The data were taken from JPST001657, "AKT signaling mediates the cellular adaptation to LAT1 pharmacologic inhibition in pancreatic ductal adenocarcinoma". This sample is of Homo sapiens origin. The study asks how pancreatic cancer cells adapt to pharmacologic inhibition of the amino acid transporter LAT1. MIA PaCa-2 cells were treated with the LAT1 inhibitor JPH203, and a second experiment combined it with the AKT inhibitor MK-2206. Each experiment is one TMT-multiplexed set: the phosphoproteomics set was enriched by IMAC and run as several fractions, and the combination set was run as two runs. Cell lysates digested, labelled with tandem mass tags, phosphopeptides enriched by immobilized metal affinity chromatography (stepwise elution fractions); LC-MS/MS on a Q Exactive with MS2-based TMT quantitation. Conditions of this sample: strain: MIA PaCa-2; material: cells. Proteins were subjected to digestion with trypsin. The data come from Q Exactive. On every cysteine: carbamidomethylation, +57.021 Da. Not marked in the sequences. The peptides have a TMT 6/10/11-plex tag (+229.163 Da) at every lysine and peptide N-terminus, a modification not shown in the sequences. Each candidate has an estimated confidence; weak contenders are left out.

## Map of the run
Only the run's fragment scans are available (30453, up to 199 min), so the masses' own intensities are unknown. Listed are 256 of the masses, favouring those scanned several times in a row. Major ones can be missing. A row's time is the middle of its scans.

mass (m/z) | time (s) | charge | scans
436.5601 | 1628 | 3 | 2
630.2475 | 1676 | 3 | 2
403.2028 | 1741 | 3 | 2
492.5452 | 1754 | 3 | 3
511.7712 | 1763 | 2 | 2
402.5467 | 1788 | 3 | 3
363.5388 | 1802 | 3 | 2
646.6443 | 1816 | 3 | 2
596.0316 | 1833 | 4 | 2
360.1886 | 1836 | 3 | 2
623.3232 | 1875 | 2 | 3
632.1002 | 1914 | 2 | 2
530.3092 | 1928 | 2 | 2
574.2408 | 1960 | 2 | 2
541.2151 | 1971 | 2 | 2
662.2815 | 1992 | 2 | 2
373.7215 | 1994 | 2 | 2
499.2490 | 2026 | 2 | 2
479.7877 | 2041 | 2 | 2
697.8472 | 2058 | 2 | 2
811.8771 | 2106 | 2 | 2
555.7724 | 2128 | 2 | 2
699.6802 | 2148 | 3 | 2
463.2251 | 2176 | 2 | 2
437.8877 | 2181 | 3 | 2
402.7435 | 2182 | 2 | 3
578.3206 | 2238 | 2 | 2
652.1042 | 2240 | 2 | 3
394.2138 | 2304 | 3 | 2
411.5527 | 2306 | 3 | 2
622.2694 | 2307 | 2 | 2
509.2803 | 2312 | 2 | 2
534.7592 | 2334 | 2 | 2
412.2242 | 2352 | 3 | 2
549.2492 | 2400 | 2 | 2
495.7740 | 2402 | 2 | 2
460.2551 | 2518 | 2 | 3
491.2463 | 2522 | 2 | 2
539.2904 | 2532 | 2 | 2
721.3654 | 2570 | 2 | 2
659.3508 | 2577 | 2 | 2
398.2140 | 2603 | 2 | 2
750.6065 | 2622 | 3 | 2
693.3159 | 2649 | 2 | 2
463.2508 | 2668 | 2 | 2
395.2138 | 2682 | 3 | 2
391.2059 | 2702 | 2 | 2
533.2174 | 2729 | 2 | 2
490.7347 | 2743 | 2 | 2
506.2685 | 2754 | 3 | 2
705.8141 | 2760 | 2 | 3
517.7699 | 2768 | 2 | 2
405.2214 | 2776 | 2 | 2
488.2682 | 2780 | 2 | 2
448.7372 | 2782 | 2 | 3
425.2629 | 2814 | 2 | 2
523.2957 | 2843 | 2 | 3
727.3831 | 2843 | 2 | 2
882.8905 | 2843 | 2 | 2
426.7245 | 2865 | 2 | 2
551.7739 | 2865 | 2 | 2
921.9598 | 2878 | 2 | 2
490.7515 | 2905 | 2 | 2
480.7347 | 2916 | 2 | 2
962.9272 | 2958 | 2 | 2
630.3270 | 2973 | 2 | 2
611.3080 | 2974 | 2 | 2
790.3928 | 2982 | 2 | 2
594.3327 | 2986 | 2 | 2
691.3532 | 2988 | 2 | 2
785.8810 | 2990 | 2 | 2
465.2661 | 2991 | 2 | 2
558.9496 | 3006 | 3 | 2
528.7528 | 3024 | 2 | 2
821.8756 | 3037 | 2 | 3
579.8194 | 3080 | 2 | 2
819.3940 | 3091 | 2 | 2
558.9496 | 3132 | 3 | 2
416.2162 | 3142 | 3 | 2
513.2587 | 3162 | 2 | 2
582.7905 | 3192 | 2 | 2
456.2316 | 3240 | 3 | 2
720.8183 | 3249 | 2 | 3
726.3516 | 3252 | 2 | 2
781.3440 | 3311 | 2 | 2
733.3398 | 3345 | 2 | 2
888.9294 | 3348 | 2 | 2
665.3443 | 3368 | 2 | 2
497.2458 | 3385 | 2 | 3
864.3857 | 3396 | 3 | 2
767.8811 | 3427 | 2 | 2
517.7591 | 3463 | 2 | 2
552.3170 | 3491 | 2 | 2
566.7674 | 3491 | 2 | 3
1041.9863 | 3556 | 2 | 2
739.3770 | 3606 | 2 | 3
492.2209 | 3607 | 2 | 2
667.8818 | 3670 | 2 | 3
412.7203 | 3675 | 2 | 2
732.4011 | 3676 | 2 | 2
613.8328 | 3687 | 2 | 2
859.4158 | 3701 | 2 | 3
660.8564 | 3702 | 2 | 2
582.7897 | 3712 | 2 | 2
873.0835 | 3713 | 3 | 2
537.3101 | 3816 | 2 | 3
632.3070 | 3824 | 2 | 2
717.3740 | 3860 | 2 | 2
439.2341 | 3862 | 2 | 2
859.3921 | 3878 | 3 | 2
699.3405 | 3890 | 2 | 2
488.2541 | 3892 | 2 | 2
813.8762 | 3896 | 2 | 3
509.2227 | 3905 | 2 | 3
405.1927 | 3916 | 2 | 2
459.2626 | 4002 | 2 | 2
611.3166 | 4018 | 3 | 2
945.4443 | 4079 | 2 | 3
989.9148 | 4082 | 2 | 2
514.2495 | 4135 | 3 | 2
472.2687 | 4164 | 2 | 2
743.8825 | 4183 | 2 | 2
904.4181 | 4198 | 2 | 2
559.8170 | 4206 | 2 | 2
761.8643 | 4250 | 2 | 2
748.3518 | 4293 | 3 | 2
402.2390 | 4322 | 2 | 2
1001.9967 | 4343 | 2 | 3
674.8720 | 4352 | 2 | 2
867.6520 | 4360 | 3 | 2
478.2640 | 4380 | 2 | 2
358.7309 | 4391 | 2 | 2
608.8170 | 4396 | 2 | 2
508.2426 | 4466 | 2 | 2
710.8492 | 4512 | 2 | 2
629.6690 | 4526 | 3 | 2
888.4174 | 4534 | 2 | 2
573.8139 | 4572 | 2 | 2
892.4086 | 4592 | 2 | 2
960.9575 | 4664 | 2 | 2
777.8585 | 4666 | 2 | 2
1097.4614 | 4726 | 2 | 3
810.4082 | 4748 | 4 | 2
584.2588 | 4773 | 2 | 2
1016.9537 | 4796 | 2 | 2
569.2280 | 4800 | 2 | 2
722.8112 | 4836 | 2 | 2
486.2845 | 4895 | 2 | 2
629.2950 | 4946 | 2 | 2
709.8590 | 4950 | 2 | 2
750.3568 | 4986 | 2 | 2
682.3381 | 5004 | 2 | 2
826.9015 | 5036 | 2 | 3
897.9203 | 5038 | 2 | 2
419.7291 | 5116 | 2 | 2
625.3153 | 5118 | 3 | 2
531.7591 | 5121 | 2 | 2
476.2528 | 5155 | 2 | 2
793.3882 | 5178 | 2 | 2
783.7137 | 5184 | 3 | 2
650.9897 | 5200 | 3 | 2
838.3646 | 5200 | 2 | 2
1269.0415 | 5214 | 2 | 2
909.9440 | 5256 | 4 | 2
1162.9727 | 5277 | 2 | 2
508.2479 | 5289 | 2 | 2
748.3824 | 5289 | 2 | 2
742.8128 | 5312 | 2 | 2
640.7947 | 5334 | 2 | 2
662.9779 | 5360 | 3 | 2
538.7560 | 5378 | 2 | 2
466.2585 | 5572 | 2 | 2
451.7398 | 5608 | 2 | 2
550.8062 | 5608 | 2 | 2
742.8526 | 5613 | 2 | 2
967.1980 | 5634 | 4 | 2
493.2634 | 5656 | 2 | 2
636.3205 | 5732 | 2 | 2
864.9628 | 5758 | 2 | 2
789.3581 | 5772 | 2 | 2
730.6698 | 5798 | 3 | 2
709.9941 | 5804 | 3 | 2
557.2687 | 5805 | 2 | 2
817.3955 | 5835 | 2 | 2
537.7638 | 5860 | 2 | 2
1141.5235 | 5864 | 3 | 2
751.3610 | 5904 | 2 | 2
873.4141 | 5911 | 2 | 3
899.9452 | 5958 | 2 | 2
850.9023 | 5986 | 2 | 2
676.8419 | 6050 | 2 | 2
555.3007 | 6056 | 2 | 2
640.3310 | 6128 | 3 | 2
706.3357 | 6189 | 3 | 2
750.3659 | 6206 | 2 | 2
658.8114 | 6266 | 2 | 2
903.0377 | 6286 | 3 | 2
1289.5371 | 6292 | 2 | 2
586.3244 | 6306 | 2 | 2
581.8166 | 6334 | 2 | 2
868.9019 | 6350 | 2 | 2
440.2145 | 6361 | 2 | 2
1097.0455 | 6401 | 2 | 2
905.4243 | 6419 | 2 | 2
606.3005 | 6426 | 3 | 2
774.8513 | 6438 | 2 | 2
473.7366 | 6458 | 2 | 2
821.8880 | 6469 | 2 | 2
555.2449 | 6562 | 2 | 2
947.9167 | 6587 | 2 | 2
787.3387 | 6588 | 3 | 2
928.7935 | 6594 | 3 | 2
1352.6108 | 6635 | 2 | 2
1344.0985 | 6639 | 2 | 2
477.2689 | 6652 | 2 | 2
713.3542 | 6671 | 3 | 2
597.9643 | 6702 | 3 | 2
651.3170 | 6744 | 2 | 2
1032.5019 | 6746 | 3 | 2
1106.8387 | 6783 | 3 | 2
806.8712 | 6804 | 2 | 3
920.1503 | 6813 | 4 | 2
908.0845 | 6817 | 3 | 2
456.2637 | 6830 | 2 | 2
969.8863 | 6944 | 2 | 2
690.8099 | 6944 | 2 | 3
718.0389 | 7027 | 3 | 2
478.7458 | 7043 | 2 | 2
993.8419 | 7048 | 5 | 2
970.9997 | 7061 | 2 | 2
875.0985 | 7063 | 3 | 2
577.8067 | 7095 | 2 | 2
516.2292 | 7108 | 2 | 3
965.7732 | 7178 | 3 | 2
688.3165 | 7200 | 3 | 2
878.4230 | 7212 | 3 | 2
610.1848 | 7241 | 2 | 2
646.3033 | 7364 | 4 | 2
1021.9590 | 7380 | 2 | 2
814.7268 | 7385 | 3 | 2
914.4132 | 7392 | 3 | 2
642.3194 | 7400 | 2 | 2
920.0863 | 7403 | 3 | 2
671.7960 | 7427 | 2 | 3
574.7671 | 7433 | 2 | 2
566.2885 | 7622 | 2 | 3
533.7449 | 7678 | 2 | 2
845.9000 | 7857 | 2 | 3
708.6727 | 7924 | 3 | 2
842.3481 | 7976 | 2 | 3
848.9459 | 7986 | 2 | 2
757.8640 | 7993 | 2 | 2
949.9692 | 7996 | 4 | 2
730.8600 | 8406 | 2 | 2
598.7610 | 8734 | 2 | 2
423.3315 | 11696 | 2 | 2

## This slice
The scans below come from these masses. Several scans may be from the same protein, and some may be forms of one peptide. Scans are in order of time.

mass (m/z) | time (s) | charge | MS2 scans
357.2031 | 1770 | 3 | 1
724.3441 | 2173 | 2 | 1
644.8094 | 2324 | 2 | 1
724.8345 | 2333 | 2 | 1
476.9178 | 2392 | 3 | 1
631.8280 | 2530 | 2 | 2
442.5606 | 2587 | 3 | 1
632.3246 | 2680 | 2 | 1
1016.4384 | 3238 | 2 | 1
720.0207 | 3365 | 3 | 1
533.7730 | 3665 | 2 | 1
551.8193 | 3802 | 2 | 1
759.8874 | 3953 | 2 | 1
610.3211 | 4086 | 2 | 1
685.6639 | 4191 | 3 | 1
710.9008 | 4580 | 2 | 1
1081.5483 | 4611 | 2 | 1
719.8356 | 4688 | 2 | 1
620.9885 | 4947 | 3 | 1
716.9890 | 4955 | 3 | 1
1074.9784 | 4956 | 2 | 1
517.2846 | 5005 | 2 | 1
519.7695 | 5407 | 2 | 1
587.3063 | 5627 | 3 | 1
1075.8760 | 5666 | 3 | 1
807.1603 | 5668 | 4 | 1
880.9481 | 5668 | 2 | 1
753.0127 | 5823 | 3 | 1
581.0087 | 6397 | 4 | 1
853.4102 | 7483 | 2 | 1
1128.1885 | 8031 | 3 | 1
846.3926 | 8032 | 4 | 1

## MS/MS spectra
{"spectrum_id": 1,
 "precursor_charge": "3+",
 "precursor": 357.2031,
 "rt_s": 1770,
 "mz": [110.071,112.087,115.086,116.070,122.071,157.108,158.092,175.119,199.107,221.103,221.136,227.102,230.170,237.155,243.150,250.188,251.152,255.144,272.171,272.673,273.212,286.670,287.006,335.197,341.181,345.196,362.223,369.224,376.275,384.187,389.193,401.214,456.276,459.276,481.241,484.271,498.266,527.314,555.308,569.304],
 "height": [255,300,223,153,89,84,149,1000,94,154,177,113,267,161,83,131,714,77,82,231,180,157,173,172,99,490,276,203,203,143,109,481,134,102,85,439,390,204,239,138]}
Shortlist:
1. DRAPPER	confident
Protein: Nuclear RNA export factor 1 (NXF1, Q9UBU9)
Annotation: y1 175.119, y3 401.214, y4 498.266, y5 569.304, b1 345.196, b2++ 251.152, b3++ 286.670, b4++ 335.197, y1-H2O 157.108, y1-NH3 158.092, y3-NH3 384.187, y4-NH3 481.241, b2-NH3 484.271, b3-NH3 555.308, internal-PE-CO 199.107, internal-PE 227.102, R-NH3 immonium 112.087, tag ion 230.170

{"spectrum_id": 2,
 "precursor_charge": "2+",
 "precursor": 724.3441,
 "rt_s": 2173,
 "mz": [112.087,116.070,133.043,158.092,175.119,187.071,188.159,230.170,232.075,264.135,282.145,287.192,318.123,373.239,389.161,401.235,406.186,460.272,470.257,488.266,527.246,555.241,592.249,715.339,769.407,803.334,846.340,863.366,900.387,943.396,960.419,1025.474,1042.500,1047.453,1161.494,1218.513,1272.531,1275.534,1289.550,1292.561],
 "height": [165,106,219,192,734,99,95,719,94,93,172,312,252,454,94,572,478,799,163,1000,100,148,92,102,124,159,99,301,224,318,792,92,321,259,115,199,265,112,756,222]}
Shortlist:
1. GNSPPSSGEACR	confident
Protein: N-alpha-acetyltransferase 10 (NAA10, P41227)
Annotation: y1 175.119, y3 406.186, y5 592.249, y8 863.366, y9 960.419, y10 1047.453, y11 1161.494, b1 287.192, b2 401.235, b3 488.266, b6 769.407, b9 1042.500, y1-NH3 158.092, y2-NH3 318.123, y3-NH3 389.161, y8-NH3 846.340, y9-NH3 943.396, b3-H2O 470.257, b9-NH3 1025.474, a2 373.239, a3 460.272, parent-H2O++ 715.339, internal-GE 187.071, internal-AC 232.075, internal-SPP-H2O 264.135, internal-SPP 282.145, internal-PPSSGE 555.241, R-NH3 immonium 112.087, C(cam) immonium 133.043, tag ion 230.170

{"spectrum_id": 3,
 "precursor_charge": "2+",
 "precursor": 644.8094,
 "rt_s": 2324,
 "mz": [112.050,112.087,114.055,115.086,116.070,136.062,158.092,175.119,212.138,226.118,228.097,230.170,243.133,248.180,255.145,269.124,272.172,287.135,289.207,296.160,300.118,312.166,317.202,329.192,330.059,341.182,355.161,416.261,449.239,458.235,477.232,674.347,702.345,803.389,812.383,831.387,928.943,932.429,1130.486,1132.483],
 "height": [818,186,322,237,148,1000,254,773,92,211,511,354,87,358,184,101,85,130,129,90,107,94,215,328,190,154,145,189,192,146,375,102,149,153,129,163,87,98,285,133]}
Shortlist:
1. SCPQEEGPR	confident
Protein: Smoothelin (SMTN, P53814)
Annotation: y1 175.119, y2 272.172, y3 329.192, y4 458.235, y7 812.383, b1 317.202, b2 477.232, b4 702.345, b5 831.387, y1-NH3 158.092, y2-NH3 255.145, y3-NH3 312.166, a1 289.207, a2 449.239, a4 674.347, a5 803.389, internal-PQE 355.161, R-NH3 immonium 112.087, tag ion 230.170

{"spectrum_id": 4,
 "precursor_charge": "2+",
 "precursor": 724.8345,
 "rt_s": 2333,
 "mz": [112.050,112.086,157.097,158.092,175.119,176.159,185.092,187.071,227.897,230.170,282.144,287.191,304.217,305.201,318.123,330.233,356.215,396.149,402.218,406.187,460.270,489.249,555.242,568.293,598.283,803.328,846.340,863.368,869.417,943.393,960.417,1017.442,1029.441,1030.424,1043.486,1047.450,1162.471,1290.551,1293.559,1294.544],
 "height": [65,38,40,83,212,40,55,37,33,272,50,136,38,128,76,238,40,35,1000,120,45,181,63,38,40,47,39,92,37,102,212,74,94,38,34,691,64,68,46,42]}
Compared with scan 2, the neutral mass is about 0.98 Da heavier. Shared peaks include scan 2's b1, y1, y3, y8, y9 and y10. Moved by the same mass: scan 2's b2 to 402.218, b3 to 489.249, b9 to 1043.486, y11 to 1162.471.
Shortlist:
1. GN[+0.9840]SPPSSGEACR	confident
Protein: N-alpha-acetyltransferase 10 (NAA10, P41227)
Annotation: y1 175.119, y3 406.187, y8 863.368, y9 960.417, y10 1047.450, y11 1162.471, b1 287.191, b2 402.218, b3 489.249, b9 1043.486, y1-NH3 158.092, y2-NH3 318.123, y8-NH3 846.340, y9-NH3 943.393, y10-H2O 1029.441, y10-NH3 1030.424, b4-H2O 568.293, internal-SP-CO 157.097, internal-SP 185.092, internal-GE 187.071, internal-SPP 282.144, internal-PPSSGE 555.242, R-NH3 immonium 112.086, tag ion 230.170

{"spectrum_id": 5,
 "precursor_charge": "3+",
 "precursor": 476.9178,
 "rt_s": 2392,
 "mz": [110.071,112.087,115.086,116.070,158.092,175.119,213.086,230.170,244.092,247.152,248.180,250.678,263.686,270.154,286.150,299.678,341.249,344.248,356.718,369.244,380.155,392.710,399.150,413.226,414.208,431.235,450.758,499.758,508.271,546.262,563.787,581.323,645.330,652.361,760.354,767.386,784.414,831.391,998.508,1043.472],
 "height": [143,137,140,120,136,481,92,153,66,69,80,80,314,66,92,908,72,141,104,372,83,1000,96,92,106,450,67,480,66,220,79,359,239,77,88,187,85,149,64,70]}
Shortlist:
1. RPDADVDQQR	confident
Protein: DnaJ homolog subfamily C member 15 (DNAJC15, Q9Y5T4)
Annotation: y1 175.119, y3 431.235, y4 546.262, y5 645.330, y6 760.354, y7 831.391, y9 1043.472, b3++ 299.678, b5 784.414, b5++ 392.710, b7 998.508, b7++ 499.758, b8++ 563.787, y1-NH3 158.092, y2-NH3 286.150, y3-H2O 413.226, y3-NH3 414.208, b3-NH3 581.323, b4-NH3 652.361, b5-NH3 767.386, internal-PD 213.086, internal-DQ 244.092, internal-PDAD 399.150, R-NH3 immonium 112.087, tag ion 230.170

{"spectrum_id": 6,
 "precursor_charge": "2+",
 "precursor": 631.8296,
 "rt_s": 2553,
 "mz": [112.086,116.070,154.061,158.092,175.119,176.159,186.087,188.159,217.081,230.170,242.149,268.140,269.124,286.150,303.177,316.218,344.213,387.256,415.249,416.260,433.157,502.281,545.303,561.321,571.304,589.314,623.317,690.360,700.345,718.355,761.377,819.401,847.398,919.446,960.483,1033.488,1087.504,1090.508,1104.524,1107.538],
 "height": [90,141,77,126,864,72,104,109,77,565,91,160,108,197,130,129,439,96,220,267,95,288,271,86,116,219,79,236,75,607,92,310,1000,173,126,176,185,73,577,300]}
Shortlist:
1. NASSEEIQR	confident
Protein: Nuclear RNA export factor 1 (NXF1, Q9UBU9)
Annotation: y1 175.119, y2 303.177, y3 416.260, y4 545.303, y6 761.377, y8 919.446, b1 344.213, b2 415.249, b3 502.281, b4 589.314, b5 718.355, b6 847.398, b7 960.483, y1-NH3 158.092, y2-NH3 286.150, b4-H2O 571.304, b5-H2O 700.345, a1 316.218, a2 387.256, a4 561.321, a5 690.360, a6 819.401, parent-NH3++ 623.317, internal-SE 217.081, internal-IQ 242.149, internal-SSEE 433.157, R-NH3 immonium 112.086, tag ion 230.170

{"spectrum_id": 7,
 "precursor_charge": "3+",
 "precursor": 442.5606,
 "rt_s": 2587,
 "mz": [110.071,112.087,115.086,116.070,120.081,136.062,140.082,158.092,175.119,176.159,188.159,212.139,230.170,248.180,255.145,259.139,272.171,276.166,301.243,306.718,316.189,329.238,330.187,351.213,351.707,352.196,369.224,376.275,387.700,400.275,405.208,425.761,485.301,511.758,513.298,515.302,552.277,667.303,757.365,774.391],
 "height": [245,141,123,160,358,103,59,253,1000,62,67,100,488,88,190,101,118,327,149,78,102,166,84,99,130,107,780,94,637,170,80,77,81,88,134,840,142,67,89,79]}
Shortlist:
1. RGSEDFETR	confident
Protein: BCLAF1 and THRAP3 family member 3 (BCLAF3, A2AJT9)
Annotation: y1 175.119, y2 276.166, y3 405.208, y4 552.277, y5 667.303, b4++ 330.187, b5 774.391, b5++ 387.700, y1-NH3 158.092, y2-NH3 259.139, b3-NH3 513.298, b5-NH3 757.365, R-NH3 immonium 112.087, F immonium 120.081, tag ion 230.170

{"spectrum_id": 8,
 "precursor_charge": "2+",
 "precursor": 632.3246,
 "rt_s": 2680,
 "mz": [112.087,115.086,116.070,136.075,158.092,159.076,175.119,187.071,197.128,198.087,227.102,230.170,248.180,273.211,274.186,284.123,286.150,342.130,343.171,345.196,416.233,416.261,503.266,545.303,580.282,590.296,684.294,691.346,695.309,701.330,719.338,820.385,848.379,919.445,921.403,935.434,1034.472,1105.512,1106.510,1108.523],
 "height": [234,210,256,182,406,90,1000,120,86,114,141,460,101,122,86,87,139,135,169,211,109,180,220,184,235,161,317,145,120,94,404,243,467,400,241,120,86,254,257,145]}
Compared with scan 6, this peptide measures about 0.99 Da heavier. Recurring here: that scan's y1, y3, y4 and y8. Moved by the same mass: that scan's b1 to 345.196, b2 to 416.233, b3 to 503.266, b4 to 590.296, b5 to 719.338.
Shortlist:
1. N[+0.9840]ASSEEIQR	confident
Protein: Nuclear RNA export factor 1 (NXF1, Q9UBU9)
Annotation: y1 175.119, y3 416.261, y4 545.303, y8 919.445, b1 345.196, b2 416.233, b3 503.266, b4 590.296, b5 719.338, b6 848.379, y1-NH3 158.092, y2-NH3 286.150, b5-H2O 701.330, a5 691.346, a6 820.385, internal-AS 159.076, R-NH3 immonium 112.087, tag ion 230.170

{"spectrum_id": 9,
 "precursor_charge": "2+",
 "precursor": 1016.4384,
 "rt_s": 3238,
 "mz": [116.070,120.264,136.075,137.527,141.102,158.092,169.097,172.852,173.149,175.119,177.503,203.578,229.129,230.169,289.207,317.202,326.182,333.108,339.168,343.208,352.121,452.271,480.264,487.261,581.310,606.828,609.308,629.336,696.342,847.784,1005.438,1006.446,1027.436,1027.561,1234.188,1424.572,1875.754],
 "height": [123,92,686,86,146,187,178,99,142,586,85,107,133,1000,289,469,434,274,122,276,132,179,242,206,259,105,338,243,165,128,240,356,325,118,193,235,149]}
Shortlist:
1. SYESSEDCSEAAGSPAR	confident
Protein: RNA demethylase ALKBH5 (ALKBH5, Q6P6C2)
Annotation: y1 175.119, y3 343.208, y5 487.261, y7 629.336, y10 1005.438, b1 317.202, b2 480.264, b3 609.308, b4 696.342, b7 1027.436, y1-NH3 158.092, y2-NH3 229.129, y3-NH3 326.182, a1 289.207, a2 452.271, a3 581.310, internal-PA-CO 141.102, internal-PA 169.097, Y immonium 136.075, tag ion 230.169

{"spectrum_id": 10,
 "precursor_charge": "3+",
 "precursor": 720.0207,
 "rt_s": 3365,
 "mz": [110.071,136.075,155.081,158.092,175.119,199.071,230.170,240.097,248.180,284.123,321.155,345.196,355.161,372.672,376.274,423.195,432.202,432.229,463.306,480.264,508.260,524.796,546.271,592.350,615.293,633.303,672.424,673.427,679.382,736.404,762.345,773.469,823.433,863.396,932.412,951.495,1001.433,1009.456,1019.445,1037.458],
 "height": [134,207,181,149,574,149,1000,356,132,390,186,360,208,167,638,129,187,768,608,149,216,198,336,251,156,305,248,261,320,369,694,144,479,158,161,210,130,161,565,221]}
Shortlist:
1. SNDSETSSVAQSGSESK	confident
Protein: RANBP2-like and GRIP domain-containing protein 1 (RGPD1, P0DJD0) (or a close relative)
Annotation: y1 376.274, y2 463.306, y3 592.350, y4 679.382, y5 736.404, y6 823.433, y7 951.495, b3 546.271, b4 633.303, b5 762.345, b6 863.396, b8 1037.458, b4-H2O 615.293, b7-H2O 932.412, b8-H2O 1019.445, a8 1009.456, tag ion 230.170

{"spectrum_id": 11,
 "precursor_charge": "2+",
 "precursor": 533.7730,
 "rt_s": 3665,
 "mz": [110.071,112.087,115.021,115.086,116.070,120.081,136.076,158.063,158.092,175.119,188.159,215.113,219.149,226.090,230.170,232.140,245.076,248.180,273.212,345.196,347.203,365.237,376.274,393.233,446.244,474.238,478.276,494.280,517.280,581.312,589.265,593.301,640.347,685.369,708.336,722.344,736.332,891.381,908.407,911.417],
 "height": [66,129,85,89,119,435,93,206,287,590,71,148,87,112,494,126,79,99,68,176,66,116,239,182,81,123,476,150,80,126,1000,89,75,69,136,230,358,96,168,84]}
Shortlist:
1. DEDFVGR	confident
Protein: NEDD4 family-interacting protein 1 (NDFIP1, Q9BT67)
Annotation: y1 175.119, y2 232.140, y4 478.276, y5 593.301, y6 722.344, b1 345.196, b2 474.238, b3 589.265, b4 736.332, y1-NH3 158.092, y2-NH3 215.113, a2 446.244, a4 708.336, internal-ED 245.076, R-NH3 immonium 112.087, F immonium 120.081, tag ion 230.170

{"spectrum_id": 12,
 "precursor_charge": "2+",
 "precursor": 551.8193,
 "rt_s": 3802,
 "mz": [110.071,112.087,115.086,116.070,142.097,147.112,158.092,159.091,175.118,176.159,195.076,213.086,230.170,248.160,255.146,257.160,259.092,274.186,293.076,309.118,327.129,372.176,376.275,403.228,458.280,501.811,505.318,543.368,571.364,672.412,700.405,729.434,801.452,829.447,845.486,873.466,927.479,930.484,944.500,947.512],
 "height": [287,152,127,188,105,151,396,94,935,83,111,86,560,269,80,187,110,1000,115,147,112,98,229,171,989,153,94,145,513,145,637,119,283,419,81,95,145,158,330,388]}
Shortlist:
1. DLIEEVR	tentative
2. DILEEVR	tentative
These differ only by I and L, which have the same mass.
Protein: Trans-1,2-dihydrobenzene-1,2-diol dehydrogenase (DHDH, Q9UQ10) (or a close relative)
Annotation under the best match: y1 175.118, y2 274.186, y3 403.228, b2 458.280, b3 571.364, b4 700.405, b5 829.447, y1-NH3 158.092, y2-NH3 257.160, a3 543.368, a4 672.412, a5 801.452, internal-EE 259.092, internal-IEE 372.176, R-NH3 immonium 112.087, tag ion 230.170

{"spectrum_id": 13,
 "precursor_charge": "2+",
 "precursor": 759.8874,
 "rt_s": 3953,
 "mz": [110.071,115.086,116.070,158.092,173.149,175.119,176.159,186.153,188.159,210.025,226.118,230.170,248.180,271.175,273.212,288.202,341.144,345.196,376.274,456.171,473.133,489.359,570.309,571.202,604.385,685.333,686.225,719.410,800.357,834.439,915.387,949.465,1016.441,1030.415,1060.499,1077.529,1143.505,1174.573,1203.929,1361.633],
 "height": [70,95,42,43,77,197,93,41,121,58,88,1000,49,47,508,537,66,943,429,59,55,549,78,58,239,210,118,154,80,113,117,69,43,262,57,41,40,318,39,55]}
Shortlist:
1. DPQDDDDLK	confident
Protein: Transcriptional adapter 1 (TADA1, Q96BN2)
Annotation: y1 376.274, y2 489.359, y3 604.385, y4 719.410, y5 834.439, y6 949.465, y7 1077.529, y8 1174.573, b1 345.196, b3 570.309, b4 685.333, b5 800.357, b6 915.387, b7 1030.415, b8 1143.505, y7-NH3 1060.499, internal-PQ 226.118, internal-PQD 341.144, internal-PQDD 456.171, internal-PQDDD 571.202, internal-PQDDDD 686.225, tag ion 230.170

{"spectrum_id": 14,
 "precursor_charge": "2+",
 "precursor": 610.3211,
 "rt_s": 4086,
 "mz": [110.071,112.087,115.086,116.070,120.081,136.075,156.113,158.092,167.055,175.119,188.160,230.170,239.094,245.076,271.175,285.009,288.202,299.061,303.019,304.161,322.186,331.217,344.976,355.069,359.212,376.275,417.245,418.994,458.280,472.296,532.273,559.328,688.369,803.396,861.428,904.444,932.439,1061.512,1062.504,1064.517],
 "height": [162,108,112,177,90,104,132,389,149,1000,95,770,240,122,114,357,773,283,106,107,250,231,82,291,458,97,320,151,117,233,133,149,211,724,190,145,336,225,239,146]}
Shortlist:
1. ELSEDEIR	confident
Protein: 52 kDa repressor of the inhibitor of the protein kinase (THAP12, O43422)
Annotation: y1 175.119, y2 288.202, y3 417.245, y4 532.273, y7 861.428, b1 359.212, b2 472.296, b3 559.328, b4 688.369, b5 803.396, b6 932.439, y1-NH3 158.092, y2-NH3 271.175, a1 331.217, a6 904.444, internal-ED 245.076, R-NH3 immonium 112.087, tag ion 230.170

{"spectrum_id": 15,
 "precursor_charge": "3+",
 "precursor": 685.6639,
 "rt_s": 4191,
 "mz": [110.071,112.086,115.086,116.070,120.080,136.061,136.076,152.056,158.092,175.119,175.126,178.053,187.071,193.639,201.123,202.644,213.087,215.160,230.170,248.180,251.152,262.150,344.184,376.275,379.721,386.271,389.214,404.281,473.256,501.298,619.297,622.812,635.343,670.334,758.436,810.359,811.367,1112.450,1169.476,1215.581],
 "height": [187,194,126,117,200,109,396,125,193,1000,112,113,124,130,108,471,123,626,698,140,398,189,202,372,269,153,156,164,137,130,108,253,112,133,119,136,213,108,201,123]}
Shortlist: no confident match

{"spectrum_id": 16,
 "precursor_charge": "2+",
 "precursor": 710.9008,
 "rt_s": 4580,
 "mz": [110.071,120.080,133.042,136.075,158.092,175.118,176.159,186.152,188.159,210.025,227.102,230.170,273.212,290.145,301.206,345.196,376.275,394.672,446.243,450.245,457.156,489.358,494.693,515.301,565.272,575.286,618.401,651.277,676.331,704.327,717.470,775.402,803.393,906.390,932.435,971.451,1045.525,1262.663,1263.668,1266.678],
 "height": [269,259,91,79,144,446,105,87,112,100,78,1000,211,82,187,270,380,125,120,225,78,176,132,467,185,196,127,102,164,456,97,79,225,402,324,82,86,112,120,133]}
Shortlist:
1. DTEEVELK	confident
Protein: Translocation protein SEC63 homolog (SEC63, Q9UGP8)
Annotation: y1 376.275, y2 489.358, y3 618.401, y4 717.470, b1 345.196, b2 446.243, b3 575.286, b4 704.327, b5 803.393, b6 932.435, b7 1045.525, a4 676.331, a5 775.402, tag ion 230.170
Likely interfering peptide: AVDPEDDFQR (2+, m/z 710.85): y1 175.118, y3 450.245, b3 515.301, y4 565.272, y7 906.390, b7 971.451

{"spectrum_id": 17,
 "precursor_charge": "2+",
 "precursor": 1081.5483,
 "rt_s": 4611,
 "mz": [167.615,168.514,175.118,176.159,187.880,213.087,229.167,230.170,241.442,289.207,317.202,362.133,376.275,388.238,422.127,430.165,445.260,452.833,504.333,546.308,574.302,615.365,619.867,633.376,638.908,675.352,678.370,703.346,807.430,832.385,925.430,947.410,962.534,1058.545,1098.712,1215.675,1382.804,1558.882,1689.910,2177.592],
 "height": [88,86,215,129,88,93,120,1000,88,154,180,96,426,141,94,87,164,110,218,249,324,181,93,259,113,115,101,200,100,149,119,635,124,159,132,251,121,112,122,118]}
Shortlist:
1. SAGEEEDGPVLTDEQK	confident
Protein: ADP-ribosylation factor-like protein 6-interacting protein 4 (ARL6IP4, Q66PJ3)
Annotation: y1 376.275, y2 504.333, y3 633.376, y6 962.534, y9 1215.675, b1 317.202, b2 388.238, b3 445.260, b4 574.302, b5 703.346, b6 832.385, b7 947.410, y3-H2O 615.365, a1 289.207, a4 546.308, a5 675.352, tag ion 230.170

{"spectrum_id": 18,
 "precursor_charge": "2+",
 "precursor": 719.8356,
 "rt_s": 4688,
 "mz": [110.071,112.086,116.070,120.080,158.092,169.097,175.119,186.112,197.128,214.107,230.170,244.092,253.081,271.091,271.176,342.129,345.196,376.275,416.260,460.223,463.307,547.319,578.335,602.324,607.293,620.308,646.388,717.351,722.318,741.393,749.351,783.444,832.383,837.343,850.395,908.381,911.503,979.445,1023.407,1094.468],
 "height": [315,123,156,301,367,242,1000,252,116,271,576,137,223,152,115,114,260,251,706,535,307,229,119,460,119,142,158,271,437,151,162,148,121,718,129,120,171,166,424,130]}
Shortlist:
1. DDFDDADQLR	confident
Protein: NEDD4 family-interacting protein 1 (NDFIP1, Q9BT67)
Annotation: y1 175.119, y3 416.260, y5 602.324, y6 717.351, y7 832.383, y8 979.445, y9 1094.468, b1 345.196, b2 460.223, b3 607.293, b4 722.318, b5 837.343, b6 908.381, b7 1023.407, y1-NH3 158.092, y2-NH3 271.176, internal-DQ 244.092, R-NH3 immonium 112.086, F immonium 120.080, tag ion 230.170

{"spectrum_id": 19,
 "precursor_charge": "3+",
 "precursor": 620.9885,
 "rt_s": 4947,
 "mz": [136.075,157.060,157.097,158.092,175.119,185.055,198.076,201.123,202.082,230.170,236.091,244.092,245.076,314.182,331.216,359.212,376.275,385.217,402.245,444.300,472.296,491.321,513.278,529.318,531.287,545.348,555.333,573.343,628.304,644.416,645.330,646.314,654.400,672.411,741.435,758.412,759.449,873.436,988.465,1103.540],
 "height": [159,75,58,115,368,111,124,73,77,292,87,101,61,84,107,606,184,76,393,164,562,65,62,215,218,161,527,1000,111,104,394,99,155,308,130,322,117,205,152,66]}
Shortlist:
1. ELTVSNN[+0.9840]DINEAGVR	fairly confident
Protein: Ribonuclease inhibitor (RNH1, P13489)
Annotation: y1 175.119, y4 402.245, y5 531.287, y6 645.330, y7 758.412, y8 873.436, y9 988.465, b1 359.212, b2 472.296, b3 573.343, b4 672.411, b5 759.449, b8 1103.540, y1-NH3 158.092, y3-NH3 314.182, y4-NH3 385.217, y5-H2O 513.278, y6-NH3 628.304, b3-H2O 555.333, b4-H2O 654.400, b5-H2O 741.435, a1 331.216, a2 444.300, a3 545.348, a4 644.416, internal-GV 157.097, internal-TV 201.123, internal-SN 202.082, internal-NE 244.092, tag ion 230.170

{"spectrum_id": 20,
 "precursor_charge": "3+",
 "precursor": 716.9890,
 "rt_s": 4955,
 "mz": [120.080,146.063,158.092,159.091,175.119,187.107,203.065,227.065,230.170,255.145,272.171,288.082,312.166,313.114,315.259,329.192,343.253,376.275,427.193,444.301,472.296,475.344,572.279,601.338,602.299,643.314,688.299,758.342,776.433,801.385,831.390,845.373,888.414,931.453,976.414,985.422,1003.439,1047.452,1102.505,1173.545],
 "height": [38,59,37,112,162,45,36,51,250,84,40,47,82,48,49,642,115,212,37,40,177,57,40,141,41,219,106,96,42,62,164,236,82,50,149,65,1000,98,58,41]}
Shortlist:
1. LEEDDGDVAMSDAQDGPR	confident
Protein: Nuclear RNA export factor 1 (NXF1, Q9UBU9)
Annotation: y1 175.119, y2 272.171, y3 329.192, y5 572.279, y6 643.314, y7 758.342, y8 845.373, y9 976.414, y10 1047.452, b1 343.253, b2 472.296, b3 601.338, b5 831.390, b6 888.414, b7 1003.439, b8 1102.505, b9 1173.545, y1-NH3 158.092, y2-NH3 255.145, y3-NH3 312.166, y4-NH3 427.193, b7-H2O 985.422, a1 315.259, a2 444.301, internal-SD 203.065, internal-DDG 288.082, tag ion 230.170

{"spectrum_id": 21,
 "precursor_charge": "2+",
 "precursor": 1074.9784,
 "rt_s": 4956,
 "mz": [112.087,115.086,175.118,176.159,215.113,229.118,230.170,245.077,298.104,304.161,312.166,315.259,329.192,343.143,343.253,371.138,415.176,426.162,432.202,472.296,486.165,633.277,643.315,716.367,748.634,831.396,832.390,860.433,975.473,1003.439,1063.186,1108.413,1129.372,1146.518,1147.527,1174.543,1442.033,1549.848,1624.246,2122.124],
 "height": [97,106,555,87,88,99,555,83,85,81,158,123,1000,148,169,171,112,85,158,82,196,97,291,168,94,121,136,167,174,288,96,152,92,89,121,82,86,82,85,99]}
The same neutral mass as scan 20, in a different charge state and at about the same time. Shared peaks include scan 20's b1, b2, b5, b7, y1, y3 and y6.
Shortlist:
1. LEEDDGDVAMSDAQDGPR	fairly confident
Protein: Nuclear RNA export factor 1 (NXF1, Q9UBU9)
Annotation: y1 175.118, y3 329.192, y6 643.315, y11 1146.518, b1 343.253, b2 472.296, b4 716.367, b5 831.396, b7 1003.439, y3-NH3 312.166, a1 315.259, internal-ED 245.077, R-NH3 immonium 112.087, tag ion 230.170, y11 isotope 1147.527

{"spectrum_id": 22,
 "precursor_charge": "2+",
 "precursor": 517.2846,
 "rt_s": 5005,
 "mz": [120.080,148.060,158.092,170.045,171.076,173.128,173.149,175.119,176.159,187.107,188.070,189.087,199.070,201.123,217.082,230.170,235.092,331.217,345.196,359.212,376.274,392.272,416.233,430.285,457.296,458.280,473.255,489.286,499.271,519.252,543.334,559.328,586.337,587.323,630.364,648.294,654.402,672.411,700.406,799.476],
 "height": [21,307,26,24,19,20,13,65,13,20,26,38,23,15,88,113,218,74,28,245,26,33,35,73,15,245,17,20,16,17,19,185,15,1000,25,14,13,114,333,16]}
Shortlist:
1. EVELVSE	confident
Protein: H/ACA ribonucleoprotein complex subunit DKC1 (DKC1, O60832)
Annotation: y1 148.060, y2 235.092, b1 359.212, b2 458.280, b3 587.323, b4 700.406, b5 799.476, y2-H2O 217.082, a1 331.217, a2 430.285, a3 559.328, a4 672.411, internal-VS 187.107, tag ion 230.170

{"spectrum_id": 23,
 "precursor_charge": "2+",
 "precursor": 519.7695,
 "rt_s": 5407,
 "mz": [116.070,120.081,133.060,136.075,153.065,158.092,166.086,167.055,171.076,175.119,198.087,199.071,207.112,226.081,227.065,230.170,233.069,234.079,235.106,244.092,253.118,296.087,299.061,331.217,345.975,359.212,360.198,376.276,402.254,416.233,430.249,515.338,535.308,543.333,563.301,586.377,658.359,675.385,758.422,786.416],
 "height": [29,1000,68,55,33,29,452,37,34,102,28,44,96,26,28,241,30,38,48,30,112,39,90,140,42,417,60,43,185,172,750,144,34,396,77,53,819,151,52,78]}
Shortlist:
1. EALDQSF	confident
Protein: Protein Njmu-R1 (C17orf75, Q9HAS0)
Annotation: y1 166.086, y2 253.118, b1 359.212, b2 430.249, b3 543.333, b4 658.359, b5 786.416, y2-H2O 235.106, a1 331.217, a2 402.254, a3 515.338, a5 758.422, internal-DQ 244.092, F immonium 120.081, tag ion 230.170

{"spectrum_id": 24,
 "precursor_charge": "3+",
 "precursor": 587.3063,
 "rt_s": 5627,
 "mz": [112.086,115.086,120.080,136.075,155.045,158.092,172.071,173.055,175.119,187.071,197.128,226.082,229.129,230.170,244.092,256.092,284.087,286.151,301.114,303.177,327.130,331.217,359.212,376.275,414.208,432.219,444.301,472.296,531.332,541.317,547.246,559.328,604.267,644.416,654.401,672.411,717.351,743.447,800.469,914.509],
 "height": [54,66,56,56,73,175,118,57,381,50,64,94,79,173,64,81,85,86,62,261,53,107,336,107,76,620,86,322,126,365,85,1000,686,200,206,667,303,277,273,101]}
Shortlist:
1. ELSLAGNELGDEGAR	confident
Protein: Ribonuclease inhibitor (RNH1, P13489)
Annotation: y1 175.119, y3 303.177, y4 432.219, y5 547.246, y6 604.267, y7 717.351, b1 359.212, b2 472.296, b3 559.328, b4 672.411, b5 743.447, b6 800.469, b7 914.509, y1-NH3 158.092, y2-NH3 229.129, y3-NH3 286.151, y4-H2O 414.208, b3-H2O 541.317, b4-H2O 654.401, a1 331.217, a2 444.301, a3 531.332, a4 644.416, internal-GN 172.071, internal-GD 173.055, internal-EG 187.071, internal-NE-H2O 226.082, internal-NE 244.092, internal-GNE 301.114, R-NH3 immonium 112.086, tag ion 230.170

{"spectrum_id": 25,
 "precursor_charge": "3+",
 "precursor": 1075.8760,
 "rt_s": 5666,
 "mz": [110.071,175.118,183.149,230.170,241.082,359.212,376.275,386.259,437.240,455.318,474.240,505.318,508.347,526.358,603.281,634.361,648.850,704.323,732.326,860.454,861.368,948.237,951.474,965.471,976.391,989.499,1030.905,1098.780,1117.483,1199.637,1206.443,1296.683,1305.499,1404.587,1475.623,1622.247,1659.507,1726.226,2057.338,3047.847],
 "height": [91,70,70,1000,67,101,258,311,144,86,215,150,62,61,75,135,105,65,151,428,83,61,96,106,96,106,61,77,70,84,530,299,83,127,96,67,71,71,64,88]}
Shortlist:
1. EDEEEDDDVVAPKPPIEPEEEK	confident
Protein: Cytoplasmic dynein 1 intermediate chain 2 (DYNC1I2, Q13409)
Annotation: y1 376.275, y2 505.318, y3 634.361, y5 860.454, y6 989.499, y8 1199.637, y9 1296.683, y9++ 648.850, b1 359.212, b2 474.240, b3 603.281, b4 732.326, b5 861.368, b6 976.391, b8 1206.443, b10 1404.587, b11 1475.623, b13++ 965.471, internal-PPIE 437.240, internal-PK 455.318, internal-APK 526.358, tag ion 230.170

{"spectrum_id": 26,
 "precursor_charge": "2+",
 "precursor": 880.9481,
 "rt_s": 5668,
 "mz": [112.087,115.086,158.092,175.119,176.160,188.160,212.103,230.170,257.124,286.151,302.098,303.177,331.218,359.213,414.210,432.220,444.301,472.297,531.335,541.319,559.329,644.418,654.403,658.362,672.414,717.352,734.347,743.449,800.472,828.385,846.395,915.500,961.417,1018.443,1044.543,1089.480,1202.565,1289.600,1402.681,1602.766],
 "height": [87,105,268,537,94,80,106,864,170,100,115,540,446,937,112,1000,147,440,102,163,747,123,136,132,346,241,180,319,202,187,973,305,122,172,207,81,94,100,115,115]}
Compared with scan 24, this peptide measures about 0.98 Da heavier. Shared peaks include that scan's b3, b4, b5, b6, y1, y3, y4 and y7. Shifted by that mass: that scan's b7 to 915.500.
Shortlist:
1. ELSLAGN[+0.9840]ELGDEGAR	confident
Protein: Ribonuclease inhibitor (RNH1, P13489)
Annotation: y1 175.119, y3 303.177, y4 432.220, y7 717.352, y8 846.395, y9 961.417, y10 1018.443, y11 1089.480, y12 1202.565, y13 1289.600, y14 1402.681, b1 359.213, b2 472.297, b3 559.329, b4 672.414, b5 743.449, b6 800.472, b7 915.500, b8 1044.543, y1-NH3 158.092, y3-NH3 286.151, y4-H2O 414.210, y8-H2O 828.385, b3-H2O 541.319, b4-H2O 654.403, a1 331.218, a2 444.301, a3 531.335, a4 644.418, internal-GN[+0.9840]E 302.098, R-NH3 immonium 112.087, tag ion 230.170

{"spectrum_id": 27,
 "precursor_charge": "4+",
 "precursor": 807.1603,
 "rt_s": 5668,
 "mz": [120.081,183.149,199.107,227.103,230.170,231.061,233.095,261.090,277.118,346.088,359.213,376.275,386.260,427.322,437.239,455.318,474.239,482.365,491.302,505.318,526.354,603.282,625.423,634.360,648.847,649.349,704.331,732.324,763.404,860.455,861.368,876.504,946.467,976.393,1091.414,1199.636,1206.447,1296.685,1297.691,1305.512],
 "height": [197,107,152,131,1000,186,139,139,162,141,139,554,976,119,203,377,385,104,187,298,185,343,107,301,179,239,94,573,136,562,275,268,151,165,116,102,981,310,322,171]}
The same neutral mass as scan 25, in a different charge state and at about the same time. The peaks in common include that scan's b8, y1, y2, y3, y5, y8, y9 and y9++.
Shortlist:
1. EDEEEDDDVVAPKPPIEPEEEK	confident
Protein: Cytoplasmic dynein 1 intermediate chain 2 (DYNC1I2, Q13409)
Annotation: y1 376.275, y2 505.318, y3 634.360, y4 763.404, y5 860.455, y8 1199.636, y9 1296.685, y9++ 648.847, b1 359.213, b2 474.239, b3 603.282, b4 732.324, b5 861.368, b6 976.393, b7 1091.414, b8 1206.447, b9 1305.512, a4 704.331, internal-EP-CO 199.107, internal-EP 227.103, internal-DD 231.061, internal-DDD 346.088, internal-PK-CO 427.322, internal-PPIE 437.239, internal-PK 455.318, internal-APK 526.354, internal-VAPK 625.423, tag ion 230.170, y9++ isotope 649.349, y9 isotope 1297.691

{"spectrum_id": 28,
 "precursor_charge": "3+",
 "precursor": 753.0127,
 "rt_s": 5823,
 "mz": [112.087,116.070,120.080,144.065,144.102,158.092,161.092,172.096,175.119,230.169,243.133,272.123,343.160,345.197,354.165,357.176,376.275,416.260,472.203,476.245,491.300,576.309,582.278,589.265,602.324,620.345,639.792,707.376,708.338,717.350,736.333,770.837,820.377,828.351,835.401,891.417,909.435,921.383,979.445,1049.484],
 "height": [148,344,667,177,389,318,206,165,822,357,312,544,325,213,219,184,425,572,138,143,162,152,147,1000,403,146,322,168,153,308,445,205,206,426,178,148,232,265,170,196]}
Relative to scan 18, this peptide measures about 818.36 Da heavier. The peaks in common include scan 18's b1, y1, y3, y5, y6 and y8.
Shortlist:
1. DEDFVGRDDFDDADQLR	confident
Protein: NEDD4 family-interacting protein 1 (NDFIP1, Q9BT67)
Annotation: y1 175.119, y3 416.260, y5 602.324, y6 717.350, y8 979.445, b1 345.197, b3 589.265, b4 736.333, b5 835.401, b8++ 582.278, b9++ 639.792, b11++ 770.837, b12++ 828.351, b14++ 921.383, y1-NH3 158.092, a4 708.338, internal-DQL 357.176, R-NH3 immonium 112.087, F immonium 120.080, tag ion 230.169

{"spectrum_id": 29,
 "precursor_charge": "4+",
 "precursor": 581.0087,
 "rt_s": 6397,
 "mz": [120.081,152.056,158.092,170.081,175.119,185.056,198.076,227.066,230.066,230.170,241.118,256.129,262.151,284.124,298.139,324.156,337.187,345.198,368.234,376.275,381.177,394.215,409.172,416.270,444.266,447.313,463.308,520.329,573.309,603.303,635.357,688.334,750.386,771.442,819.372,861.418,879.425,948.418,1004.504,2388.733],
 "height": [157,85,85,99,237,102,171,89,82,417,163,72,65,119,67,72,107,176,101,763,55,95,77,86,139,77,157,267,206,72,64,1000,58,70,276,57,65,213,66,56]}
Shortlist:
1. DVEDMELS[+79.9663]DVEDDGSK	confident
Protein: Regulation of nuclear pre-mRNA domain-containing protein 2 (RPRD2, Q5VT52)
Annotation: y1 376.275, y2 463.308, y3 520.329, y4 635.357, y5 750.386, y6 879.425, b1 345.198, b2 444.266, b3 573.309, b4 688.334, b5 819.372, b6 948.418, y6-H2O 861.418, a2 416.270, tag ion 230.170

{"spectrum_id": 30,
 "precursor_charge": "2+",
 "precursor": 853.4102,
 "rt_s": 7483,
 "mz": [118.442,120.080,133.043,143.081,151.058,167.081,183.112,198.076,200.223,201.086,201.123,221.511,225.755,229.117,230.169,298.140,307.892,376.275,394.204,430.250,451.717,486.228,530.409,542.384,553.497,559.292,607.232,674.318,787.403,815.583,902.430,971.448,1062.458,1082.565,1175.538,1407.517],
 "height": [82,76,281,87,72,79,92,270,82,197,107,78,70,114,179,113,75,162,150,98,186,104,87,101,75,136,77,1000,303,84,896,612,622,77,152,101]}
Shortlist:
1. EAEDLDCLAAEVAA	confident
Protein: Cytoplasmic dynein 2 intermediate chain 2 (DYNC2I2, Q96EX3)
Annotation: b2 430.250, b3 559.292, b4 674.318, b5 787.403, b6 902.430, b7 1062.458, b8 1175.538, y2-H2O 143.081, internal-AE 201.086, internal-DL-CO 201.123, internal-DL 229.117, C(cam) immonium 133.043, tag ion 230.169

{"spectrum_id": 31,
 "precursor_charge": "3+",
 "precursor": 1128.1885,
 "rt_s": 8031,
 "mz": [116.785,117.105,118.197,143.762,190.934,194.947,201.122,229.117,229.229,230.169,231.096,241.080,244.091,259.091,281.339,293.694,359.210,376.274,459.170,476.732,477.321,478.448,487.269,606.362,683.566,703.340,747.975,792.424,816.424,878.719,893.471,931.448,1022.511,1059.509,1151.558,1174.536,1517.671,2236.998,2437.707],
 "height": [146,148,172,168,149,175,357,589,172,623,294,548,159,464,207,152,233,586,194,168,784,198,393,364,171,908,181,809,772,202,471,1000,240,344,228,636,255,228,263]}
Shortlist:
1. EQSELDQDLDDVEEVEEEETGEETK	confident
Protein: Nucleosome assembly protein 1-like 1 (NAP1L1, P55209)
Annotation: y1 376.274, y2 477.321, y3 606.362, y5 792.424, y6 893.471, y7 1022.511, y8 1151.558, b1 359.210, b2 487.269, b4 703.340, b5 816.424, b6 931.448, b7 1059.509, b8 1174.536, b11 1517.671, internal-LD-CO 201.122, internal-LD 229.117, internal-ET 231.096, internal-EE-H2O 241.080, internal-DQ 244.091, internal-EE 259.091, internal-DLDD 459.170, tag ion 230.169

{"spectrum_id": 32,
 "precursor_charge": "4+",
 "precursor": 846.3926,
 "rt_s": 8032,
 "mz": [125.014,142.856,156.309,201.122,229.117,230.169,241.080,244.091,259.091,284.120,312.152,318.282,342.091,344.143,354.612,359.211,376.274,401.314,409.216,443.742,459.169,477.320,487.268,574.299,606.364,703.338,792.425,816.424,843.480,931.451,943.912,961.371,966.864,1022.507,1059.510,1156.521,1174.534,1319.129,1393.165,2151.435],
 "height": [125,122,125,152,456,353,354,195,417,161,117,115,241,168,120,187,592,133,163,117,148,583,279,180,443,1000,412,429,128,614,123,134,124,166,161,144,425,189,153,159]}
The same neutral mass as scan 31, in a different charge state and at about the same time. Recurring here: scan 31's b6, b7, b8, y1, y2, y3, y5 and y7.
Shortlist:
1. EQSELDQDLDDVEEVEEEETGEETK	confident
Protein: Nucleosome assembly protein 1-like 1 (NAP1L1, P55209)
Annotation: y1 376.274, y2 477.320, y3 606.364, y5 792.425, y7 1022.507, b1 359.211, b2 487.268, b3 574.299, b4 703.338, b5 816.424, b6 931.451, b7 1059.510, b8 1174.534, b8-H2O 1156.521, internal-LD-CO 201.122, internal-LD 229.117, internal-EE-H2O 241.080, internal-DQ 244.091, internal-EE 259.091, internal-DLD 344.143, internal-DLDD 459.169, tag ion 230.169

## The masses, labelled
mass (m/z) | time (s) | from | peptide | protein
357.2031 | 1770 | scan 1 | DRAPPER | NXF1
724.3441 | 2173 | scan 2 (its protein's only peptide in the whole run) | GNSPPSSGEACR | NAA10 (rests on one peptide)
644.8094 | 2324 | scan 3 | SCPQEEGPR | SMTN
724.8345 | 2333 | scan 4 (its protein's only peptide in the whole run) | GN[+0.9840]SPPSSGEACR | NAA10 (rests on one peptide)
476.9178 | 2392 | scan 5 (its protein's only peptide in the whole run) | RPDADVDQQR | DNAJC15 (rests on one peptide)
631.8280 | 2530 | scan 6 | NASSEEIQR | NXF1
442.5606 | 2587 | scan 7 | RGSEDFETR | BCLAF3
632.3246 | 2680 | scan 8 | N[+0.9840]ASSEEIQR | NXF1
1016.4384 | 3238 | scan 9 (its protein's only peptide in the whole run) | SYESSEDCSEAAGSPAR | ALKBH5 (rests on one peptide)
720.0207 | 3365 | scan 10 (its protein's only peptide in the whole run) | SNDSETSSVAQSGSESK | RGPD1 (or a close relative) (rests on one peptide)
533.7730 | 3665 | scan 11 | DEDFVGR | NDFIP1
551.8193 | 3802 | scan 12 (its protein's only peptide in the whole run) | DLIEEVR (I or L uncertain) | DHDH (or a close relative) (rests on one peptide)
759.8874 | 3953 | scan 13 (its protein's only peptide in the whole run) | DPQDDDDLK | TADA1 (rests on one peptide)
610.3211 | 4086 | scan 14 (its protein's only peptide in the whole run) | ELSEDEIR | THAP12 (rests on one peptide)
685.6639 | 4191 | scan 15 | no label | -
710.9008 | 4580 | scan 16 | DTEEVELK | SEC63
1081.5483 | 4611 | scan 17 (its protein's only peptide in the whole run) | SAGEEEDGPVLTDEQK | ARL6IP4 (rests on one peptide)
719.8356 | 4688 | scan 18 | DDFDDADQLR | NDFIP1
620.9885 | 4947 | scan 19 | ELTVSNN[+0.9840]DINEAGVR | RNH1
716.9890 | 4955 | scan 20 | LEEDDGDVAMSDAQDGPR | NXF1
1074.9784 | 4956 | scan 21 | LEEDDGDVAMSDAQDGPR | NXF1
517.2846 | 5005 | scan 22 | EVELVSE | DKC1
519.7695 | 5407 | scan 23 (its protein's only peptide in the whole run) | EALDQSF | C17orf75 (rests on one peptide)
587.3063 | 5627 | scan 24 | ELSLAGNELGDEGAR | RNH1
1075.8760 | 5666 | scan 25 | EDEEEDDDVVAPKPPIEPEEEK | DYNC1I2
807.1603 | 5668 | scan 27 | EDEEEDDDVVAPKPPIEPEEEK | DYNC1I2
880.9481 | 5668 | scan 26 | ELSLAGN[+0.9840]ELGDEGAR | RNH1
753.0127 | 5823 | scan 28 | DEDFVGRDDFDDADQLR | NDFIP1
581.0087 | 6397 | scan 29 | DVEDMELS[+79.9663]DVEDDGSK | RPRD2
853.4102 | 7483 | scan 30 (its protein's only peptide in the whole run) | EAEDLDCLAAEVAA | DYNC2I2 (rests on one peptide)
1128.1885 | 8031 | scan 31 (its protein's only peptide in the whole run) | EQSELDQDLDDVEEVEEEETGEETK | NAP1L1 (rests on one peptide)
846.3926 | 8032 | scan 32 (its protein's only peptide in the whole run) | EQSELDQDLDDVEEVEEEETGEETK | NAP1L1 (rests on one peptide)

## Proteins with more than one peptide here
- Scans 1, 6, 8, 20 and 21: 3 peptides of Nuclear RNA export factor 1 (NXF1, Q9UBU9). These scans cover residues 52-69, 99-105 and 538-546 of its 619 residues.
- Scans 11, 18 and 28: 3 peptides of NEDD4 family-interacting protein 1 (NDFIP1, Q9BT67). These scans cover residues 95-111 of its 221 residues.
- Scans 19, 24 and 26: 2 peptides of Ribonuclease inhibitor (RNH1, P13489). These scans cover residues 174-188 and 288-302 of its 461 residues.